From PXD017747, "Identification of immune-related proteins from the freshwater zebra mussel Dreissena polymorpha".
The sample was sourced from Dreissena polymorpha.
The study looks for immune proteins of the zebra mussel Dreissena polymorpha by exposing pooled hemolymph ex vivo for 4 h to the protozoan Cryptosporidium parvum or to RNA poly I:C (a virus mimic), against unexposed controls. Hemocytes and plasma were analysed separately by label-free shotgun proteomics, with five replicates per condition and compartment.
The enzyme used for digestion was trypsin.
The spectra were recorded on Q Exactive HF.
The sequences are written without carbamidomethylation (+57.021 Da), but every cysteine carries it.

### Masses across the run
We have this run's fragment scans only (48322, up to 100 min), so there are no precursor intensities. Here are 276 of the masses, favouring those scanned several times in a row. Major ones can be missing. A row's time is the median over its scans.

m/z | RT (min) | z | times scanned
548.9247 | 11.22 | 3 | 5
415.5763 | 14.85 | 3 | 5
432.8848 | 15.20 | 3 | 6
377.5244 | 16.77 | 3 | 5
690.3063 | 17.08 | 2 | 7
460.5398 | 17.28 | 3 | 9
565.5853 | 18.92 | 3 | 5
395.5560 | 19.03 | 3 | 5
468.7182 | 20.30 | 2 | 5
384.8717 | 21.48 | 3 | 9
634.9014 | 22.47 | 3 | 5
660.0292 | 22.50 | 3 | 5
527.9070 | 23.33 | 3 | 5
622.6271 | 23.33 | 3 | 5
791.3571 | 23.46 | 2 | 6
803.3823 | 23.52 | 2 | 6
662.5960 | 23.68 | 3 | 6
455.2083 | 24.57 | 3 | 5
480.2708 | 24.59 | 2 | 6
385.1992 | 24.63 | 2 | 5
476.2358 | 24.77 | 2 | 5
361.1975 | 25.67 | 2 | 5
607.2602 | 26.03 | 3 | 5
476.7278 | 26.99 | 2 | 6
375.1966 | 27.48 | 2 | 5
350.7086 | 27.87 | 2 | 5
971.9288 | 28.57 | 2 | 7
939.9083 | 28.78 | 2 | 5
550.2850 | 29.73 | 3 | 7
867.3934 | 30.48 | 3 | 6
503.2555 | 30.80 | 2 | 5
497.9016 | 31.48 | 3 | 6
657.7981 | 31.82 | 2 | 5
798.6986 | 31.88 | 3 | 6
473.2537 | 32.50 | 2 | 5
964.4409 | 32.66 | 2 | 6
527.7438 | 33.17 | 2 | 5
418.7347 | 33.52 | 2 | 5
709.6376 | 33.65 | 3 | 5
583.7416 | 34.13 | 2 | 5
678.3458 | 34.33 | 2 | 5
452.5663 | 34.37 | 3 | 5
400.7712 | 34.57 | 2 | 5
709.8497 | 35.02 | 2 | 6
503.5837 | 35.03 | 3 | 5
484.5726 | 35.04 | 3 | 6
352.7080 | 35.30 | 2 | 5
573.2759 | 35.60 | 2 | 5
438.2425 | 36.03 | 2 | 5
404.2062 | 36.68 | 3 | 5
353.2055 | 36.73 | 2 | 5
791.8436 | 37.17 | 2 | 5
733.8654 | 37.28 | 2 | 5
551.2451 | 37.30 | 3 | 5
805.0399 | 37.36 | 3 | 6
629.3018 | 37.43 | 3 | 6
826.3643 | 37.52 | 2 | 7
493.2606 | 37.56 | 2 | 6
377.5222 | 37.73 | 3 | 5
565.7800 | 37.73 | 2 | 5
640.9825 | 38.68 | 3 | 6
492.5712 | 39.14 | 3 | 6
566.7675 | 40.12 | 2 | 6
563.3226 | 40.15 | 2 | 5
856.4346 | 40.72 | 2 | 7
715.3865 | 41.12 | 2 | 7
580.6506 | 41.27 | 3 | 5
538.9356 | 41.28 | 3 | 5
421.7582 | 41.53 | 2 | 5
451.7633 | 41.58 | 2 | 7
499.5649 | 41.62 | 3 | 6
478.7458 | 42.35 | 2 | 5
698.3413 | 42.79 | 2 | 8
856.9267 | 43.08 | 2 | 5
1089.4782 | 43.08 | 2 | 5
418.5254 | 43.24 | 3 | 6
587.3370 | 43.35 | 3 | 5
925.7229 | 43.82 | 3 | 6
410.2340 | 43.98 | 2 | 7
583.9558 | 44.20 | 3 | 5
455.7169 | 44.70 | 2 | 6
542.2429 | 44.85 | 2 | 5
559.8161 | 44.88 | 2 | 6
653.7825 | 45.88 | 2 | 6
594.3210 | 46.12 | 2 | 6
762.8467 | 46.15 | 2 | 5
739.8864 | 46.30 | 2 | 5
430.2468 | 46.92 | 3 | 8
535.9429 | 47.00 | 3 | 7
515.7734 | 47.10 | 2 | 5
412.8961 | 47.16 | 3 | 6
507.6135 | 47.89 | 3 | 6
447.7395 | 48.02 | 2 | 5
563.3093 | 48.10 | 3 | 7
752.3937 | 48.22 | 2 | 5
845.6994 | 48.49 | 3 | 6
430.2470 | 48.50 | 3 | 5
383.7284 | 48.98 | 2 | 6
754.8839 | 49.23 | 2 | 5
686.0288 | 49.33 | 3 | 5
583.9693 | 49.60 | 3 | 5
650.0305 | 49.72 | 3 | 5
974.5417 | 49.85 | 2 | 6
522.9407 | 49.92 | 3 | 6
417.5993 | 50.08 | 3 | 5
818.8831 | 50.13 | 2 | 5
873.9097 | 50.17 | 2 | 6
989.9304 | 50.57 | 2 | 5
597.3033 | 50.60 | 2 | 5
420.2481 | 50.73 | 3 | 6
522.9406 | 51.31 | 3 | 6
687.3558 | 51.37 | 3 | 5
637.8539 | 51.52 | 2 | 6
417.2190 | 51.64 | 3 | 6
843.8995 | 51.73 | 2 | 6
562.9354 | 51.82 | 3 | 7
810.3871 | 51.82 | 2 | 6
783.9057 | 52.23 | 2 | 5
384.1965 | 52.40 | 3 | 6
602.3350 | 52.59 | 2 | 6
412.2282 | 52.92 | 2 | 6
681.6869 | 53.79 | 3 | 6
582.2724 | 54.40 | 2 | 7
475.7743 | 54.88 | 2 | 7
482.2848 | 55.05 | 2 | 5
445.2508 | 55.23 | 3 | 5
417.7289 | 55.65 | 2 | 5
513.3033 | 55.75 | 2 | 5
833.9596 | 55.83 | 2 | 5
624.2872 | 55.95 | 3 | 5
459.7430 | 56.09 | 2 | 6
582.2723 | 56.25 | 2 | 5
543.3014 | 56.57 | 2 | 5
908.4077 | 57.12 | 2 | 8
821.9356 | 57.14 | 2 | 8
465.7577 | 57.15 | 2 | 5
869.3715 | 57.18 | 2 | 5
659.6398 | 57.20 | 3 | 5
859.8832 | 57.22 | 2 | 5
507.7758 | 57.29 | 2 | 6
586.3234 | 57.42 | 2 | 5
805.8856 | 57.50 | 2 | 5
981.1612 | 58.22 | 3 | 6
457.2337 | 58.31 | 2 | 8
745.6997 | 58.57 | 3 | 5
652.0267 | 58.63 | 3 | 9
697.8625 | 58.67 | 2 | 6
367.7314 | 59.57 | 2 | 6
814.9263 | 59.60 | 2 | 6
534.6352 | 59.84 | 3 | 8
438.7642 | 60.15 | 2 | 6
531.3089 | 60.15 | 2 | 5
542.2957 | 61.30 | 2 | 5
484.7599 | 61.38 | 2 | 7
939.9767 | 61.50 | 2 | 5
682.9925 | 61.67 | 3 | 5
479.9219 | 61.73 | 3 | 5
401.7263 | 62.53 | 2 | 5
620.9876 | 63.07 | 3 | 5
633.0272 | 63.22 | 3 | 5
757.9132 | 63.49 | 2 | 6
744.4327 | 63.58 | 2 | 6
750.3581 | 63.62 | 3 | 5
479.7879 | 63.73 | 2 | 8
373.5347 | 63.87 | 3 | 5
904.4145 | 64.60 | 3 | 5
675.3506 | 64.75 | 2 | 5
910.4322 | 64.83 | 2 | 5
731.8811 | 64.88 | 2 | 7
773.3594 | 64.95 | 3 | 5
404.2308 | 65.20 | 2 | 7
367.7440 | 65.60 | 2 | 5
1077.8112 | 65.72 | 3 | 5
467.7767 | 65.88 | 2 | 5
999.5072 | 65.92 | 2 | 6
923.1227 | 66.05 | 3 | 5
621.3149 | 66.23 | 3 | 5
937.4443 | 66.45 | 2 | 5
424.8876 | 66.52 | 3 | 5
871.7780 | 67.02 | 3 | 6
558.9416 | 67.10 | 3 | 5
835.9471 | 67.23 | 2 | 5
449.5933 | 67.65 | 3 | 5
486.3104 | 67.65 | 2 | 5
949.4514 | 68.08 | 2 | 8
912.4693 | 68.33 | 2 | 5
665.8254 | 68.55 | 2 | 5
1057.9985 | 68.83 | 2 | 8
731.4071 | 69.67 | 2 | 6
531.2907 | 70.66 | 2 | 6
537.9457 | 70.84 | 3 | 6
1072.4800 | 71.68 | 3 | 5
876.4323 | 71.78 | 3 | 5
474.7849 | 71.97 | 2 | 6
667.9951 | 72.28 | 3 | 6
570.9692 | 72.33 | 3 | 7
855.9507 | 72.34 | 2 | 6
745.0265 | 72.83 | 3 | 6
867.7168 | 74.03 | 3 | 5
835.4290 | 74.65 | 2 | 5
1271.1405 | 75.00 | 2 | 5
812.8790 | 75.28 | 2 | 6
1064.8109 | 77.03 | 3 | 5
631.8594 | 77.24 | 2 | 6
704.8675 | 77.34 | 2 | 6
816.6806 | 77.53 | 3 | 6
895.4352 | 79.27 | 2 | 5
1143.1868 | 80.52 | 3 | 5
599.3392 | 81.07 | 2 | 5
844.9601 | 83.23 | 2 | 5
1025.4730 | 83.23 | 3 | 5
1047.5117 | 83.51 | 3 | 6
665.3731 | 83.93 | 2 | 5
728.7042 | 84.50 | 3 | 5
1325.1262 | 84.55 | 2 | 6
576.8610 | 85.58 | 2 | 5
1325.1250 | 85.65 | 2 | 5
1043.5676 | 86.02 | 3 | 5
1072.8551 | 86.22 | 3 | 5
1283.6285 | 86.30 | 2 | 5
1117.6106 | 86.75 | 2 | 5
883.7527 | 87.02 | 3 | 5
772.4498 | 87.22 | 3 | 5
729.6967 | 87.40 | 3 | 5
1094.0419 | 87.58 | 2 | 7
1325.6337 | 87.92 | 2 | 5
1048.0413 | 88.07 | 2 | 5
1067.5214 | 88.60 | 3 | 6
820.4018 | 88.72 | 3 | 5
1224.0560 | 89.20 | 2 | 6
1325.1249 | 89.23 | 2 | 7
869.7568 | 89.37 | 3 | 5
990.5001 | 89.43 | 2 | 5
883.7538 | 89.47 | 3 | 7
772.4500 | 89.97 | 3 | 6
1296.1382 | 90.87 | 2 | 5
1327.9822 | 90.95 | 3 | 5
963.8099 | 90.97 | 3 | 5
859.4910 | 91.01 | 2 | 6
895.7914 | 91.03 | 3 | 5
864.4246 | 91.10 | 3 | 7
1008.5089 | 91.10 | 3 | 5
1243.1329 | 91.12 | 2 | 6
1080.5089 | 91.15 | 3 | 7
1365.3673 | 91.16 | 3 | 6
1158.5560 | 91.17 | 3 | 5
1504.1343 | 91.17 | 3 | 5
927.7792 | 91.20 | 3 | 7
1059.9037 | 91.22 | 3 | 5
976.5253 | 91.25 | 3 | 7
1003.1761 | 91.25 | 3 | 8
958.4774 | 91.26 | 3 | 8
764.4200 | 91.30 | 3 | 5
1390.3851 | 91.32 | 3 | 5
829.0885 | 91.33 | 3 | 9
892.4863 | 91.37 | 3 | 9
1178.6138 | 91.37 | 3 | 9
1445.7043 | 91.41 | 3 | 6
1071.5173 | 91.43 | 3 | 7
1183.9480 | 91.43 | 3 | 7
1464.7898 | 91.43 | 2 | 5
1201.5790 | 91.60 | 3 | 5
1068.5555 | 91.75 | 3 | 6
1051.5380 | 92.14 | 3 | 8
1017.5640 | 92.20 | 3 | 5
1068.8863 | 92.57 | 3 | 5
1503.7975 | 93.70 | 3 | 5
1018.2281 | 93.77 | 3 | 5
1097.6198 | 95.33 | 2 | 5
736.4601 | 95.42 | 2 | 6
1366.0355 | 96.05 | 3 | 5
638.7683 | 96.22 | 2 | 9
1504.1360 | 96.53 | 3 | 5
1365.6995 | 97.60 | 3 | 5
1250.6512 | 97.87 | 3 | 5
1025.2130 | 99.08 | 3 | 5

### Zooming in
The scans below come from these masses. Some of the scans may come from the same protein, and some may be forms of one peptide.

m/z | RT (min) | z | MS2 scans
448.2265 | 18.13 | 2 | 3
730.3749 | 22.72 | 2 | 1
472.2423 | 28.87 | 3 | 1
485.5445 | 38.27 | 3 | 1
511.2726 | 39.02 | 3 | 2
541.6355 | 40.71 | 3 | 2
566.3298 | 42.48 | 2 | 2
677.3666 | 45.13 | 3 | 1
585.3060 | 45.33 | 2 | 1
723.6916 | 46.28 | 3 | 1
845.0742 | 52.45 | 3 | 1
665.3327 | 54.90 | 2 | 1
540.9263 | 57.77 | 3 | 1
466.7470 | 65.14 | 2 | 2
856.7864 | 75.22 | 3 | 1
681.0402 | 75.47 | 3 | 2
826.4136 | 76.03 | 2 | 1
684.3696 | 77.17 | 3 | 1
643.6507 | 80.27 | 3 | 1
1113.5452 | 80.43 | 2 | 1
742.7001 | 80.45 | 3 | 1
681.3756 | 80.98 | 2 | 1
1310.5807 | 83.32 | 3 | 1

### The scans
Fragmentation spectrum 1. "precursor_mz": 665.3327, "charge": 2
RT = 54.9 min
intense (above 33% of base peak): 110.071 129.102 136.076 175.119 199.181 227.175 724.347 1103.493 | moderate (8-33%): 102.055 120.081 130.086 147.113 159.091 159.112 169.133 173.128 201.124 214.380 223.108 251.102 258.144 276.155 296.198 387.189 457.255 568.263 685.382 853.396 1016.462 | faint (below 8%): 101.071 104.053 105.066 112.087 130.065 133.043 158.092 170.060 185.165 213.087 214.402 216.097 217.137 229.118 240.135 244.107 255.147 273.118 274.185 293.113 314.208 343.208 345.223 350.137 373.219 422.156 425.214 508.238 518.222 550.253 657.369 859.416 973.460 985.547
Top candidate: LLSYEGVYEEK (near certain)
Source protein: Uncharacterized protein (DPMN_036581, A0A9D4RNZ0)
Annotated peaks: a2 at 199.181; y1-H2O at 129.102; y9 at 1103.493; immonium Y at 136.076; b2 at 227.175; y6 at 724.347; int(SY-CO) at 223.108; y4 at 568.263; int(LS-CO) at 173.128; int(LS) at 201.124; y8 at 1016.462; y1-NH3 at 130.086; y1 at 147.113; y7 at 853.396; immonium E at 102.055; y2-H2O at 258.144; y3-H2O at 387.189; int(SY) at 251.102; b3-H2O at 296.198; y2 at 276.155; b3 at 314.208; y4-H2O at 550.253; int(YE) at 293.113; int(YEE) at 422.156; int(YEG) at 350.137

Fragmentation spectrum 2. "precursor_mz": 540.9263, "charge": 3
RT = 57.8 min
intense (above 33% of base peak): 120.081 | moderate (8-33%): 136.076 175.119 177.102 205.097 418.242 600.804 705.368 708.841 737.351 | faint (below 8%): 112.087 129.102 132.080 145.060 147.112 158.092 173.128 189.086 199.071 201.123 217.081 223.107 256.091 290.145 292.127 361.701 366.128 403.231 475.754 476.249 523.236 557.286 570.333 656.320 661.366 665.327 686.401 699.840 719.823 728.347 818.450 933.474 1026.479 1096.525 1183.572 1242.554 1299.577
Top candidate: FGSESYDIYRLDR (near certain)
Source protein: Uncharacterized protein (DPMN_149689, A0A9D4FD58)
Annotated peaks: immonium F at 120.081; y12 2+ at 737.351; y1 at 175.119; y6 2+ at 418.242; y9 2+ at 600.804; b2 at 205.097; y11 2+ at 708.841; immonium Y at 136.076; a2 at 177.102; y5-NH3 at 705.368; y10 2+ at 665.327; y7-NH3 at 933.474; y8 2+ at 557.286; y12-H2O 2+ at 728.347; y10-H2O 2+ at 656.320; y7 2+ at 475.754; int(SE) at 217.081; y6-NH3 at 818.450; int(SE-CO) at 189.086; int(SYD) at 366.128; int(SE-H2O) at 199.071; y9-NH3 at 1183.572; y3 at 403.231; immonium R-NH3 at 112.087; y5 2+ at 361.701; y2 at 290.145; y11-H2O 2+ at 699.840; b3 at 292.127; y1-NH3 at 158.092; int(GS) at 145.060

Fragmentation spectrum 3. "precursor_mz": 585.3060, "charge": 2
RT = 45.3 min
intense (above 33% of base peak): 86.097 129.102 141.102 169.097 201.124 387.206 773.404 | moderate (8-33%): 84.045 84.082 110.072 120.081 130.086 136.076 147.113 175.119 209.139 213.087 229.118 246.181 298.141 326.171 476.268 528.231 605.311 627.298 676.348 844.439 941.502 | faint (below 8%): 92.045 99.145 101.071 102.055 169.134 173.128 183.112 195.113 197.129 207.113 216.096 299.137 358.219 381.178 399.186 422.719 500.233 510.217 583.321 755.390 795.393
Top candidate: DLPAPAETEVK (near certain)
Source protein: UTP--glucose-1-phosphate uridylyltransferase (DPMN_088447, A0A9D4QXW2)
Annotated peaks: y7 at 773.404; a2 at 201.124; int(PA-CO) at 141.102; y7 2+ at 387.206; int(PA) at 169.097; immonium L/I at 86.097; y1-H2O at 129.102; int(PAETE) at 528.231; y1 at 147.113; immonium K-NH3 at 84.082; y8 at 844.439; int(PAE) at 298.141; y2 at 246.181; y9 at 941.502; b2 at 229.118; y1-NH3 at 130.086; y6 at 676.348; y5 at 605.311; int(PAETEV) at 627.298; immonium E-H2O at 84.045; y4 at 476.268; b3 at 326.171; int(PAET) at 399.186; immonium E at 102.055; y7-H2O at 755.390; b8 at 795.393; y8 2+ at 422.719

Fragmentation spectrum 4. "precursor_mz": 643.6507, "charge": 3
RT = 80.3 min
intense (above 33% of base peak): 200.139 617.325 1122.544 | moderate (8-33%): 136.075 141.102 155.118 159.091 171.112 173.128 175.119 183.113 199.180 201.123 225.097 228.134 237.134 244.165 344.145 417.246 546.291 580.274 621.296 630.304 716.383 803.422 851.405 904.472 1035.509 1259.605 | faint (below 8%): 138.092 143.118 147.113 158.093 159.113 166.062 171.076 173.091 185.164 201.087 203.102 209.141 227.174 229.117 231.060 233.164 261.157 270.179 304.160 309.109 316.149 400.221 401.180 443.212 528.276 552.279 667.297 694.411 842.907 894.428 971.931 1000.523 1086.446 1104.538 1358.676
Top candidate: NIDDIVHSMTSVAEIER (near certain)
Source protein: Uncharacterized protein (DPMN_149689, A0A9D4FD58)
Annotated peaks: a2 at 200.139; y10 at 1122.544; y5 at 617.325; y11 at 1259.605; y1 at 175.119; y9 at 1035.509; y8 at 904.472; y7 at 803.422; int(IDD) at 344.145; y11 2+ at 630.304; y11-H2O 2+ at 621.296; y3 at 417.246; b2 at 228.134; y4 at 546.291; int(HS) at 225.097; int(ID-CO) at 201.123; y6 at 716.383; int(VH) at 237.134; y15 2+ at 851.405; int(VA) at 171.112; int(DD) at 231.060; y12 at 1358.676; int(AE) at 201.087; y10-H2O at 1104.538; y2 at 304.160; int(ID) at 229.117; y1-NH3 at 158.093; int(AE-CO) at 173.091; int(DDIV) at 443.212; y3-NH3 at 400.221; int(VA-CO) at 143.118; y15-NH3 2+ at 842.907; y4-H2O at 528.276; b8 at 894.428; int(VH-CO) at 209.141

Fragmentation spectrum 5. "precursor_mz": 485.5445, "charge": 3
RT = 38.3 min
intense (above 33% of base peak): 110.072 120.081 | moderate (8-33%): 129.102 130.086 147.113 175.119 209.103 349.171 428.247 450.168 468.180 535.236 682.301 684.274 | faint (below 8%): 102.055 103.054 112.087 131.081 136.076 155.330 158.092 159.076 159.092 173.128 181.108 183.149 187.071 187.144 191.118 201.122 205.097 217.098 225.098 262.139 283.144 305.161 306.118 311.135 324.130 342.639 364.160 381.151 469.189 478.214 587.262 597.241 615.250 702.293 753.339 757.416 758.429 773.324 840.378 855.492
Top candidate: HADGSFSAFGESDK (near certain)
Source protein: Uncharacterized protein (DPMN_036581, A0A9D4RNZ0)
Annotated peaks: immonium F at 120.081; immonium H at 110.072; y5 at 535.236; y1-H2O at 129.102; y3 at 349.171; y6 at 682.301; b5 at 468.180; y1 at 147.113; b2 at 209.103; b7-H2O at 684.274; b5-H2O at 450.168; y1-NH3 at 130.086; y7 at 753.339; y2 at 262.139; int(AD) at 187.071; b7-H2O 2+ at 342.639; b12 2+ at 597.241; int(SA-CO) at 131.081; int(SA) at 159.076; int(FG) at 205.097; a2 at 181.108; b8 at 773.324; b6 at 615.250; b3-H2O at 306.118; immonium E at 102.055; y8 at 840.378; b4 at 381.151; b3 at 324.130; y4 at 478.214; b7 at 702.293

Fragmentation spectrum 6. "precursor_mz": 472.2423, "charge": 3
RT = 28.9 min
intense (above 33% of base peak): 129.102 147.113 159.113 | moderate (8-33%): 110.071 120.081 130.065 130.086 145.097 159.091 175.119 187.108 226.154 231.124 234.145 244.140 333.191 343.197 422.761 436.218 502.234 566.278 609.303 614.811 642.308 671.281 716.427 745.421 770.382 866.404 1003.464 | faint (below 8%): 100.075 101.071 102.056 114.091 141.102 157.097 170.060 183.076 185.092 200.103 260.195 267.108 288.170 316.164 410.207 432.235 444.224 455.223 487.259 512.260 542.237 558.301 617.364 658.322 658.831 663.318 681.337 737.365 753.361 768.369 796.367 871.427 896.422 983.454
Top candidate: VSPKHEQFEWK (near certain)
Source protein: Uncharacterized protein (DPMN_036581, A0A9D4RNZ0)
Annotated peaks: y1-H2O at 129.102; a2 at 159.113; y1 at 147.113; y2 at 333.191; immonium W at 159.091; y1-NH3 at 130.086; y7 at 1003.464; int(PK) at 226.154; b2 at 187.108; immonium H at 110.071; y7 2+ at 502.234; y9 2+ at 614.811; immonium F at 120.081; y6 at 866.404; y8 2+ at 566.278; y4 at 609.303; y9 3+ at 410.207; y2-NH3 at 316.164; immonium Q at 101.071; int(SP-CO) at 157.097; int(HE) at 267.108; y10 2+ at 658.322; int(HEQF) at 542.237; immonium E at 102.056; int(SP) at 185.092; y5 at 737.365; y3-H2O at 444.224

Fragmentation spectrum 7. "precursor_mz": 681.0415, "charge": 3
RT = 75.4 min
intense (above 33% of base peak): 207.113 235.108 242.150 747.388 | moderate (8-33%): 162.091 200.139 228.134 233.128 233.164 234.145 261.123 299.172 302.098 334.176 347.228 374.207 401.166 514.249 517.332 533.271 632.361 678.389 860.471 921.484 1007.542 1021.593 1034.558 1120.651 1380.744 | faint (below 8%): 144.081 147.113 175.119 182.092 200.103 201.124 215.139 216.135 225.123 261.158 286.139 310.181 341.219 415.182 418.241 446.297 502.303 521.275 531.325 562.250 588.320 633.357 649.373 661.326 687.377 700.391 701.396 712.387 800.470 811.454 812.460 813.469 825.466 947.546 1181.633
Top candidate: SFVQAKPYIFIDDAVISK (near certain)
Source protein: Uncharacterized protein (DPMN_036581, A0A9D4RNZ0)
Annotated peaks: a2 at 207.113; b2 at 235.108; y7 at 747.388; y3 at 347.228; y2 at 234.145; int(DDAV) at 401.166; y8 at 860.471; int(DDA) at 302.098; int(VQ) at 228.134; y9 at 1007.542; int(PY) at 261.123; int(IF-CO) at 233.164; y12 at 1380.744; b9 at 1034.558; int(PYI) at 374.207; y6 at 632.361; b8 at 921.484; int(AK) at 200.139; y5 at 517.332; b5 at 533.271; int(PY-CO) at 233.128; int(VQA) at 299.172; b3 at 334.176; y1 at 147.113; int(KPYI) at 502.303; int(DAV) at 286.139; y4 at 446.297; int(PYIF) at 521.275; int(IDDA) at 415.182; int(IS) at 201.124; int(IF) at 261.158; y2-H2O at 216.135; int(QA) at 200.103; y4-NH3 2+ at 215.139; b10 at 1181.633

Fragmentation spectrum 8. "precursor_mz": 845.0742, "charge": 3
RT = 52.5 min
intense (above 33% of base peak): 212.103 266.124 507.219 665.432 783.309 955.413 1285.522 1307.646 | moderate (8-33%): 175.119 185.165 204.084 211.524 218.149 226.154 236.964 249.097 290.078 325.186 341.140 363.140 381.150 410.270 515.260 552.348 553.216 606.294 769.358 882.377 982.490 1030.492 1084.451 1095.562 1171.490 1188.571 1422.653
Top candidate: LPNIKVPDQNQNSEGEYVCEAK at M+1 (very likely)
Source protein: Ig-like domain-containing protein (DPMN_072950, A0A9D4BY98)
Annotated peaks: y8 at 955.413; y4 at 507.219; b6 at 665.432; y11 at 1285.522; b3 at 325.186; y10 at 1171.490; y6 at 769.358; y9 at 1084.451; y2 at 218.149; y5 at 606.294; int(PNIKV) at 552.348

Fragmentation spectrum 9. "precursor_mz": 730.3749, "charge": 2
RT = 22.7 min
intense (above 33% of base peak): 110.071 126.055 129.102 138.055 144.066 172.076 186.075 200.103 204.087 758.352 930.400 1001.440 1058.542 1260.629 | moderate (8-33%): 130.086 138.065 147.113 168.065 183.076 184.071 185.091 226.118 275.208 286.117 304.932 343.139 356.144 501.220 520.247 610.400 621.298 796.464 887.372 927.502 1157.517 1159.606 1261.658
Top candidate: AQTTMMADHVVKK (near certain)
Source protein: Uncharacterized protein (DPMN_036581, A0A9D4RNZ0)
Annotated peaks: b2 at 200.103; y1-H2O at 129.102; immonium H at 110.071; y11 at 1260.629; y9 at 1058.542; y5 at 610.400; b2-NH3 at 183.076; y1 at 147.113; y1-NH3 at 130.086; y10 at 1159.606; y8 at 927.502; y2 at 275.208; y7 at 796.464

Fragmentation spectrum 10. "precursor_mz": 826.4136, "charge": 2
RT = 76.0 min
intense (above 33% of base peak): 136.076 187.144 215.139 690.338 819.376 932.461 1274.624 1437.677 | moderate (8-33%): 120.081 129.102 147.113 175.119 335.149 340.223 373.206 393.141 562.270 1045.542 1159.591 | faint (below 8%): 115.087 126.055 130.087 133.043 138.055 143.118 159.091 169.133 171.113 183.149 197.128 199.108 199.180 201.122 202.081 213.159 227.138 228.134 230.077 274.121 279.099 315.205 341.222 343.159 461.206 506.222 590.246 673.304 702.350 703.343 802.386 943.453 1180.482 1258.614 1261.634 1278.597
Top candidate: TLYDNLLEQNLCR (very likely)
Source protein: PCI domain-containing protein (DPMN_065823, A0A9D3YX69)
Annotated peaks: a2 at 187.144; y7 at 932.461; y6 at 819.376; immonium Y at 136.076; b2 at 215.139; y11 at 1437.677; y10 at 1274.624; y5 at 690.338; y8 at 1045.542; y9 at 1159.591; y1 at 175.119; y4 at 562.270; y2 at 335.149; int(YDN) at 393.141; int(NL) at 228.134; int(YD) at 279.099; b5-NH3 at 590.246; int(DNL) at 343.159; b6-H2O at 702.350; b2-H2O at 197.128; y5-NH3 at 673.304; int(LYDN) at 506.222; int(DN-CO) at 202.081; immonium C(cam) at 133.043; int(LC) at 274.121; int(DN) at 230.077

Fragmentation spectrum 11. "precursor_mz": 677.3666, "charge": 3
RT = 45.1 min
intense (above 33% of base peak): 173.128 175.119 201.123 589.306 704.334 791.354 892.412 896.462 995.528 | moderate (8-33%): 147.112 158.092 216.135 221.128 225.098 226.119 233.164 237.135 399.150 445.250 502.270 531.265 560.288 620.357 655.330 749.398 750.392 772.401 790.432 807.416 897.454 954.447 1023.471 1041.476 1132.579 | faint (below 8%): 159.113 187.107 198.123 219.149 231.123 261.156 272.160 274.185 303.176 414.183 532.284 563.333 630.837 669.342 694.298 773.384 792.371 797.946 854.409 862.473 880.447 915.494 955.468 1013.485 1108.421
Top candidate: SIASKPADKHVFEINAFR (near certain)
Source protein: Uncharacterized protein (DPMN_149689, A0A9D4FD58)
Annotated peaks: y1 at 175.119; a2 at 173.128; y7 at 896.462; y8 at 995.528; b2 at 201.123; y13 2+ at 772.401; y9 at 1132.579; y5 at 620.357; y1-NH3 at 158.092; y6 at 749.398; y10 2+ at 630.837; y16 2+ at 915.494; b3 at 272.160

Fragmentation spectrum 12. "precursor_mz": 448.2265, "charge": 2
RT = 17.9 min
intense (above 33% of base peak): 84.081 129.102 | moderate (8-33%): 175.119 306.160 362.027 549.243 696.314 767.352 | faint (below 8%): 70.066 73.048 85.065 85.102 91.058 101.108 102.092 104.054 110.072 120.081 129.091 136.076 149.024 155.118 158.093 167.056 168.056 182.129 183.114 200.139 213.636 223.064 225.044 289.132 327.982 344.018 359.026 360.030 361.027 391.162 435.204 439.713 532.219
Top candidate: KAFNEMR (near certain)
Source protein: Fibrinogen C-terminal domain-containing protein (DPMN_144637, A0A9D4F3K8)
Annotated peaks: immonium K-NH3 at 84.081; y5 at 696.314; y6 at 767.352; y2 at 306.160; y1 at 175.119; y4 at 549.243; a1 at 101.108; b2-NH3 at 183.114; parent-NH3 2+ at 439.713; y3 at 435.204; immonium F at 120.081; y2-NH3 at 289.132; b2 at 200.139; b2-H2O at 182.129; y1-NH3 at 158.093; y4-NH3 at 532.219; int(FNE) at 391.162; immonium M at 104.054

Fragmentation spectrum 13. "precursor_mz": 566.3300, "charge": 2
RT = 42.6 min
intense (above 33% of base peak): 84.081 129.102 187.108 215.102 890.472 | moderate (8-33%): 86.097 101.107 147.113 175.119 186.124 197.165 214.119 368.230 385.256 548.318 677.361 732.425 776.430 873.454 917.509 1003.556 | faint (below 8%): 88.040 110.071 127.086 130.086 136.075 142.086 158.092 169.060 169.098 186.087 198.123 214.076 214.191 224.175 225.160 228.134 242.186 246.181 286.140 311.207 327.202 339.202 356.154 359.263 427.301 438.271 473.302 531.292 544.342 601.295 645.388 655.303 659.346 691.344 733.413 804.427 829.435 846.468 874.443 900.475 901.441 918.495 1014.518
Top candidate: KINVEYPLR (near certain)
Source protein: Uncharacterized protein (DPMN_036581, A0A9D4RNZ0)
Annotated peaks: immonium K-NH3 at 84.081; y7 at 890.472; y8 at 1003.556; y4 at 548.318; y5 at 677.361; immonium L/I at 86.097; y6 at 776.430; y1 at 175.119; y3 at 385.256; y3-NH3 at 368.230; y7-NH3 at 873.454; a1 at 101.107; b2 at 242.186; immonium Y at 136.075; b3-NH3 at 339.202; b2-H2O at 224.175; int(INV) at 327.202; a2 at 214.191; y4-NH3 at 531.292; y1-NH3 at 158.092; y5-H2O at 659.346; b2-NH3 at 225.160; b4-NH3 at 438.271

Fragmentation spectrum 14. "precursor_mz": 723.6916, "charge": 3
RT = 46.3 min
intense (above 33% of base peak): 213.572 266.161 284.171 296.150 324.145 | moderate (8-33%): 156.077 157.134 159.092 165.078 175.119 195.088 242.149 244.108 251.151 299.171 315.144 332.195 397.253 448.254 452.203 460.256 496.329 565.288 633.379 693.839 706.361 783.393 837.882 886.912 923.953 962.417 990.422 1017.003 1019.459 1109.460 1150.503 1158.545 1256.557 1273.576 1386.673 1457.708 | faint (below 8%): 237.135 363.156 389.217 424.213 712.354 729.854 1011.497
Top candidate: HWGALFALDCNNHHVIHK (near certain)
Source protein: Uncharacterized protein (DPMN_107573, A0A9D4QJZ5)
Annotated peaks: a2 at 296.150; b2 at 324.145; y2 at 284.171; y2-H2O at 266.161; immonium W at 159.092; int(WGA) at 315.144; b5 at 565.288; int(GAL) at 242.149; b7 at 783.393; y3 at 397.253; int(IH) at 251.151; y11 at 1386.673; b4 at 452.203; y4 at 496.329; y5 at 633.379; b15 2+ at 886.912; y12 at 1457.708; int(WG) at 244.108; y11 2+ at 693.839; y10-NH3 at 1256.557; y10 at 1273.576; y9 at 1158.545; int(ALF) at 332.195; b6 at 712.354; b9 at 1011.497; b3-H2O at 363.156; int(GALF) at 389.217; int(HV) at 237.135

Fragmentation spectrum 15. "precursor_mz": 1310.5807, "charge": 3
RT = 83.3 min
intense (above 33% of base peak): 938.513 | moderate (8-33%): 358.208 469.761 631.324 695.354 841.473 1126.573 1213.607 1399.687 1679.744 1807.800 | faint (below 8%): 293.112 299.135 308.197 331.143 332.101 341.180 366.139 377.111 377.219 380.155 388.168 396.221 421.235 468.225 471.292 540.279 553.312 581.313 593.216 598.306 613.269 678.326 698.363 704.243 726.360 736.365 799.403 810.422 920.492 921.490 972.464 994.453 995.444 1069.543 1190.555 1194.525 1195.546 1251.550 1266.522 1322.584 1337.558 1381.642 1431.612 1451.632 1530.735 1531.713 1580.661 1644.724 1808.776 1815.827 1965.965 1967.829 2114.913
Top candidate: FTCDTGYVLHGAEEVQCFGNNMWSGMPPICINPK (near certain)
Source protein: Uncharacterized protein (DPMN_149689, A0A9D4FD58)
Annotated peaks: y8 at 938.513; y11 at 1213.607; int(PPICIN) at 695.354; y12 at 1399.687; y10 at 1126.573; y5 at 631.324; b15 at 1679.744; y8 2+ at 469.761; y3 at 358.208; b16 at 1807.800; int(PPIC) at 468.225; int(PPICI) at 581.313; b14 at 1580.661; b10 at 1194.525; y8-NH3 at 921.490; b13 at 1451.632; b12 at 1322.584; y9 at 1069.543; int(WSG) at 331.143; int(PPI) at 308.197; y3-NH3 at 341.180; y13 at 1530.735; y16 at 1815.827; b11 at 1251.550; y29-NH3 2+ at 1644.724; b17 at 1967.829; int(TCD) at 377.111; int(VQC) at 388.168; y4 at 471.292; b18 at 2114.913; y7 2+ at 421.235; y11-H2O 2+ at 598.306

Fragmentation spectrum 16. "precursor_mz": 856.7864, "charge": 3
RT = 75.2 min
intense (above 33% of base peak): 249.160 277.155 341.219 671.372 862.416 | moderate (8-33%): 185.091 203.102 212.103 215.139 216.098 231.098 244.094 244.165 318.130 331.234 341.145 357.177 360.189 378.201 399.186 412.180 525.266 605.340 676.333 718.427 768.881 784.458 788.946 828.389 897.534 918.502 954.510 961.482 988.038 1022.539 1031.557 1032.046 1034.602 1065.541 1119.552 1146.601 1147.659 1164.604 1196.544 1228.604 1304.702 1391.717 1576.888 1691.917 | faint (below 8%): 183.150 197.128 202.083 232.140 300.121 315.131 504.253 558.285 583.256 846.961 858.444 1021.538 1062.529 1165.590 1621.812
Top candidate: YLTESPSVDWDKLHLLPNEAIK (near certain)
Source protein: UTP--glucose-1-phosphate uridylyltransferase (DPMN_088447, A0A9D4QXW2)
Annotated peaks: a2 at 249.160; y6 at 671.372; b2 at 277.155; y17 2+ at 988.038; y9 at 1034.602; y18 2+ at 1031.557; int(LT) at 215.139; y7 at 784.458; int(TE) at 231.098; int(NE) at 244.094; b19 2+ at 1119.552; int(PSVD) at 399.186; int(TES) at 318.130; y8 at 897.534; y20 2+ at 1146.601; int(PN) at 212.103; b3 at 378.201; int(TE-CO) at 203.102; int(NE-CO) at 216.098; int(SP) at 185.091; int(PNE) at 341.145; y18-H2O 2+ at 1022.539; y3 at 331.234; y13 2+ at 788.946; b3-H2O at 360.189; y14 at 1691.917; int(PNEAI) at 525.266; y13 at 1576.888; int(TES-H2O) at 300.121; int(LT-H2O) at 197.128; int(NEA) at 315.131

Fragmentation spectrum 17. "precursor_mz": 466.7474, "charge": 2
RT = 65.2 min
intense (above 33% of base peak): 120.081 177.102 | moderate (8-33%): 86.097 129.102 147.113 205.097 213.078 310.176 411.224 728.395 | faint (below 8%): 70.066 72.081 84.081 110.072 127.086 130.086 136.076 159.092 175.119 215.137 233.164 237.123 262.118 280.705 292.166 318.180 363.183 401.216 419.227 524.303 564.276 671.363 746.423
Top candidate: GFGFITYK (near certain)
Source protein: RRM domain-containing protein (DPMN_153994, A0A9D4J5B4)
Annotated peaks: a2 at 177.102; immonium F at 120.081; immonium L/I at 86.097; y2 at 310.176; y6 at 728.395; b2 at 205.097; y1 at 147.113; y3 at 411.224; y1-H2O at 129.102; immonium Y at 136.076; y4 at 524.303; int(GFI) at 318.180; immonium K-NH3 at 84.081; int(GFIT) at 419.227; y1-NH3 at 130.086; b3 at 262.118; y2-H2O at 292.166; int(IT) at 215.137

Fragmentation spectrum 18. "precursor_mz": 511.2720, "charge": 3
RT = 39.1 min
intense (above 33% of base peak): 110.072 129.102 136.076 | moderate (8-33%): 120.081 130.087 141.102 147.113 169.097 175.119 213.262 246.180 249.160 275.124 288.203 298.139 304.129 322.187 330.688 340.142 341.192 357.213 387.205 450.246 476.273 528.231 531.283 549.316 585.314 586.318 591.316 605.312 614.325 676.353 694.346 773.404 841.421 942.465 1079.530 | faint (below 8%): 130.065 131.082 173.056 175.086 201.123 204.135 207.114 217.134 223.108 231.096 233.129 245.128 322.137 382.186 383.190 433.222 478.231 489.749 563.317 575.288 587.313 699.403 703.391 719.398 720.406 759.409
Compared with scan 3, this peptide measures about 362.20 Da heavier. Shared peaks include that scan's y1, y2, y4, y5, y6, y7 and y7 2+. Moved by the same mass: scan 3's b2 to 591.316 (b5 here).
Top candidate: AYKDLPAPAETEVK (near certain)
Source protein: UTP--glucose-1-phosphate uridylyltransferase (DPMN_088447, A0A9D4QXW2)
Annotated peaks: immonium Y at 136.076; y1-H2O at 129.102; y7 at 773.404; b5 at 591.316; y11 2+ at 585.314; y7 2+ at 387.205; y2 at 246.180; y6 at 676.353; y1 at 147.113; int(PAE) at 298.139; y5 at 605.312; y3-H2O at 357.213; y4 at 476.273; int(PAETE) at 528.231; y1-NH3 at 130.087; y5-H2O at 587.313; a2 at 207.114; b4 at 478.231; b7 at 759.409; a5 at 563.317

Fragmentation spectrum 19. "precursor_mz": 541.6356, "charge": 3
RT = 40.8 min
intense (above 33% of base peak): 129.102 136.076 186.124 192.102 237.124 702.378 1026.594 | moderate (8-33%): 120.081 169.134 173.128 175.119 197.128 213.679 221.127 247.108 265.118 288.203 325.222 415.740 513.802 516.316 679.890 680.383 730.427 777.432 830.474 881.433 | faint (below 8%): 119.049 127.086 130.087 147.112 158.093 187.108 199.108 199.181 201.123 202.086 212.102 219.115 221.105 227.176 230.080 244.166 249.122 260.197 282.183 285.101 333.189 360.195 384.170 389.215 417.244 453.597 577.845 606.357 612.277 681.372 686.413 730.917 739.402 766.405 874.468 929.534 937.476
Top candidate: YTFGKPVKGEVELR (near certain)
Source protein: Uncharacterized protein (DPMN_036581, A0A9D4RNZ0)
Annotated peaks: immonium Y at 136.076; y9 at 1026.594; y6 at 702.378; int(GK) at 186.124; a2 at 237.124; immonium F at 120.081; y2 at 288.203; y9 2+ at 513.802; y1 at 175.119; y7 at 830.474; int(TF-CO) at 221.127; int(PV-CO) at 169.134; y4 at 516.316; int(KPV) at 325.222; y12 2+ at 679.890; y13 2+ at 730.427; int(PV) at 197.128; b2-H2O at 247.108; b2 at 265.118; y7 2+ at 415.740; y11 2+ at 606.357; y8 at 929.534; y3 at 417.244; y10 2+ at 577.845; y1-NH3 at 158.093; int(TF) at 249.122; int(FGK) at 333.189; y12 3+ at 453.597

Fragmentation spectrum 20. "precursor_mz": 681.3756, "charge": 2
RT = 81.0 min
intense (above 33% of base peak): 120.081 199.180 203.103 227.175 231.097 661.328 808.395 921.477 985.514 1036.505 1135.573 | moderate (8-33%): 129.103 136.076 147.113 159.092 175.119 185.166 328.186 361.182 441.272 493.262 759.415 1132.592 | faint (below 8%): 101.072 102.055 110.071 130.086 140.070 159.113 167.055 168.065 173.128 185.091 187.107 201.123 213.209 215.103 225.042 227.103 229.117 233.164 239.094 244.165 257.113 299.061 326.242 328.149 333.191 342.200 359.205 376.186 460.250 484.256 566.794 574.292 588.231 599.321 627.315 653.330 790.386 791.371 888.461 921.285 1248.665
Top candidate: LLVDIFSNVGER (near certain)
Source protein: Uncharacterized protein (DPMN_149689, A0A9D4FD58)
Annotated peaks: a2 at 199.180; b2 at 227.175; y7 at 808.395; y9 at 1036.505; y10 at 1135.573; y8 at 921.477; immonium F at 120.081; y6 at 661.328; y1 at 175.119; int(LVD) at 328.186; b4 at 441.272; y3 at 361.182; int(VD) at 215.103; y4 at 460.250; int(DI) at 229.117; y5 at 574.292; int(DI-CO) at 201.123; immonium E at 102.055; y7-NH3 at 791.371; int(VD-CO) at 187.107; y11 at 1248.665; int(DIF) at 376.186; y7-H2O at 790.386; b3 at 326.242

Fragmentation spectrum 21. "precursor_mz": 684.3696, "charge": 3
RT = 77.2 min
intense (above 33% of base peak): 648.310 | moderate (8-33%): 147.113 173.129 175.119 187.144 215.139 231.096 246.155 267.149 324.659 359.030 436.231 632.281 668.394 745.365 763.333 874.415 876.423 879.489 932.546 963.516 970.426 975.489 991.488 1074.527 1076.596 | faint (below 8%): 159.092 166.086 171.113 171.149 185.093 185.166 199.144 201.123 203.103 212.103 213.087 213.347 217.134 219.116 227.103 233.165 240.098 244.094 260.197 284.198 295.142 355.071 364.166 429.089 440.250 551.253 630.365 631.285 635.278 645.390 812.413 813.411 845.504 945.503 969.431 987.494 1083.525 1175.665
Top candidate: LKYDLTGTALVIDPDFNR (very likely)
Source protein: Uncharacterized protein (DPMN_187054, A0A9D4DQT3)
Annotated peaks: y5 at 648.310; y3 at 436.231; y7 at 876.423; b9 at 963.516; y6 at 763.333; y1 at 175.119; b10 at 1076.596; y5 2+ at 324.659; y8 at 975.489; b9-H2O at 945.503; y4 at 551.253; int(ALV) at 284.198; b11 at 1175.665; y5-NH3 at 631.285

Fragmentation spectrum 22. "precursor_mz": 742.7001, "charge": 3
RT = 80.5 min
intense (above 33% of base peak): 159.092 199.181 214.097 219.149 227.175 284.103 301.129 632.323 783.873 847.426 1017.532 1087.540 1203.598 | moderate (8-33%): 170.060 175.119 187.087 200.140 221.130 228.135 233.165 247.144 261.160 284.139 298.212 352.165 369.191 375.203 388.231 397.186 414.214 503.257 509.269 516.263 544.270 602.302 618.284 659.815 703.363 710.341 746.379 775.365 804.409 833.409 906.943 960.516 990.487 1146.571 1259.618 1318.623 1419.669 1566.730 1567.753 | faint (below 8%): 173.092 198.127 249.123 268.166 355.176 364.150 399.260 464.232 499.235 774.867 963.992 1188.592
Top candidate: WNIFVFTDGEGITKDDNVR (near certain)
Source protein: Uncharacterized protein (DPMN_149689, A0A9D4FD58)
Annotated peaks: b2 at 301.129; immonium W at 159.092; b2-NH3 at 284.103; y7 at 847.426; y9 at 1017.532; y11 at 1203.598; y14 2+ at 783.873; int(FV-CO) at 219.149; y3 at 388.231; y11 2+ at 602.302; y4 at 503.257; int(FV) at 247.144; y12 at 1318.623; y5 at 618.284; y13 at 1419.669; int(IF) at 261.160; y15 2+ at 833.409; y6 at 746.379; y13 2+ at 710.341; y14 at 1566.730; b3 at 414.214; y12 2+ at 659.815; int(IF-CO) at 233.165; y1 at 175.119; y16 2+ at 906.943; int(NIF) at 375.203; int(NI) at 228.135; y9 2+ at 509.269; y8 at 960.516; b3-NH3 at 397.186; int(NI-CO) at 200.140; y10 at 1146.571; y14-NH3 2+ at 775.365; int(FT-CO) at 221.130; y14-H2O 2+ at 774.867; int(FT) at 249.123; int(FTD) at 364.150

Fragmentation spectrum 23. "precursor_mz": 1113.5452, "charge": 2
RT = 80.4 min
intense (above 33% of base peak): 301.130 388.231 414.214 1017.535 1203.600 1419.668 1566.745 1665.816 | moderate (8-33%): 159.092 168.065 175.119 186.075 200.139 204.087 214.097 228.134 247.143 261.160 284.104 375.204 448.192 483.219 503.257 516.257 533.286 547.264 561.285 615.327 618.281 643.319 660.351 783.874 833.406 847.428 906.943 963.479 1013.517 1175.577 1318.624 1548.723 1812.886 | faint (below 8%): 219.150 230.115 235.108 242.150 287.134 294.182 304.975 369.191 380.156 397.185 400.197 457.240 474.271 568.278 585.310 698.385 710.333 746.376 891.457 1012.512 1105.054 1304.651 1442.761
The same neutral mass as scan 22, in a different charge state and at about the same time. Shared peaks include scan 22's y11, y12, y13, y13 2+, y14, y14 2+, y15 2+ and y16 2+.
Top candidate: WNIFVFTDGEGITKDDNVR (near certain)
Source protein: Uncharacterized protein (DPMN_149689, A0A9D4FD58)
Annotated peaks: b2 at 301.130; y14 at 1566.745; y11 at 1203.600; y13 at 1419.668; b3 at 414.214; y9 at 1017.535; y3 at 388.231; y15 at 1665.816; b2-NH3 at 284.104; y4 at 503.257; y12 at 1318.624; immonium W at 159.092; y7 at 847.428; y16 at 1812.886; y1 at 175.119; int(NIF) at 375.204; b4 at 561.285; int(NI) at 228.134; y5 at 618.281; y16 2+ at 906.943; b5 at 660.351; y14-H2O at 1548.723; b5-NH3 at 643.319; y14 2+ at 783.874; int(FV) at 247.143; y15 2+ at 833.406; a4 at 533.286; y17 2+ at 963.479; int(IF) at 261.160; int(NI-CO) at 200.139; y6 at 746.376; int(FV-CO) at 219.150; y13 2+ at 710.333; int(NIFV) at 474.271; b3-NH3 at 397.185

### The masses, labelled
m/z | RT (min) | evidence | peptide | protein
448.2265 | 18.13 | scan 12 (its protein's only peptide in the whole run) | KAFNEMR | Fibrinogen C-terminal domain-containing protein (A0A9D4F3K8) (rests on one peptide)
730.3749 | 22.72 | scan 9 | AQTTMMADHVVKK | Uncharacterized protein (A0A9D4RNZ0)
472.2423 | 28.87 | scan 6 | VSPKHEQFEWK | Uncharacterized protein (A0A9D4RNZ0)
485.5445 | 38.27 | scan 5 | HADGSFSAFGESDK | Uncharacterized protein (A0A9D4RNZ0)
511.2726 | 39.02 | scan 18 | AYKDLPAPAETEVK | UTP--glucose-1-phosphate uridylyltransferase (A0A9D4QXW2)
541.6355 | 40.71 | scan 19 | YTFGKPVKGEVELR | Uncharacterized protein (A0A9D4RNZ0)
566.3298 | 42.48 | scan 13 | KINVEYPLR | Uncharacterized protein (A0A9D4RNZ0)
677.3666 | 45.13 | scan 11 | SIASKPADKHVFEINAFR | Uncharacterized protein (A0A9D4FD58)
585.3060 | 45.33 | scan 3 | DLPAPAETEVK | UTP--glucose-1-phosphate uridylyltransferase (A0A9D4QXW2)
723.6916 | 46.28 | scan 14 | HWGALFALDCNNHHVIHK | Uncharacterized protein (A0A9D4QJZ5)
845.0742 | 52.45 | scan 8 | LPNIKVPDQNQNSEGEYVCEAK at M+1 | Ig-like domain-containing protein (A0A9D4BY98)
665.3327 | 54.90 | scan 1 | LLSYEGVYEEK | Uncharacterized protein (A0A9D4RNZ0)
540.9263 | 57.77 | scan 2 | FGSESYDIYRLDR | Uncharacterized protein (A0A9D4FD58)
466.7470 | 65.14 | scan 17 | GFGFITYK | RRM domain-containing protein (A0A9D4J5B4)
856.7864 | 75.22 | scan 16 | YLTESPSVDWDKLHLLPNEAIK | UTP--glucose-1-phosphate uridylyltransferase (A0A9D4QXW2)
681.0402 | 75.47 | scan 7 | SFVQAKPYIFIDDAVISK | Uncharacterized protein (A0A9D4RNZ0)
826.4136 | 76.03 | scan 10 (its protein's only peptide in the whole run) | TLYDNLLEQNLCR | PCI domain-containing protein (A0A9D3YX69) (rests on one peptide)
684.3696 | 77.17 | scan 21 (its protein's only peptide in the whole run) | LKYDLTGTALVIDPDFNR | Uncharacterized protein (A0A9D4DQT3) (rests on one peptide)
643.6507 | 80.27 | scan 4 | NIDDIVHSMTSVAEIER | Uncharacterized protein (A0A9D4FD58)
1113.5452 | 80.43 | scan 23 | WNIFVFTDGEGITKDDNVR | Uncharacterized protein (A0A9D4FD58)
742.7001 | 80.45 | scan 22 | WNIFVFTDGEGITKDDNVR | Uncharacterized protein (A0A9D4FD58)
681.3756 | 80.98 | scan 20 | LLVDIFSNVGER | Uncharacterized protein (A0A9D4FD58)
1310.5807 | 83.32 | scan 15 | FTCDTGYVLHGAEEVQCFGNNMWSGMPPICINPK | Uncharacterized protein (A0A9D4FD58)

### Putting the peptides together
- Scans 1, 5, 6, 7, 9, 13 and 19: 7 peptides of Uncharacterized protein (DPMN_036581, A0A9D4RNZ0). These scans cover residues 206-216, 253-277, 909-921, 950-958, 1040-1053 and 1066-1083 of its 1116 residues.
- Scans 2, 4, 11, 15, 20, 22 and 23: 6 peptides of Uncharacterized protein (DPMN_149689, A0A9D4FD58). These scans cover residues 50-100, 139-150, 420-432, 434-452 and 483-500 of its 532 residues.
- Scans 3, 16 and 18: 3 peptides of UTP--glucose-1-phosphate uridylyltransferase (DPMN_088447, A0A9D4QXW2). These scans cover residues 67-102 of its 603 residues.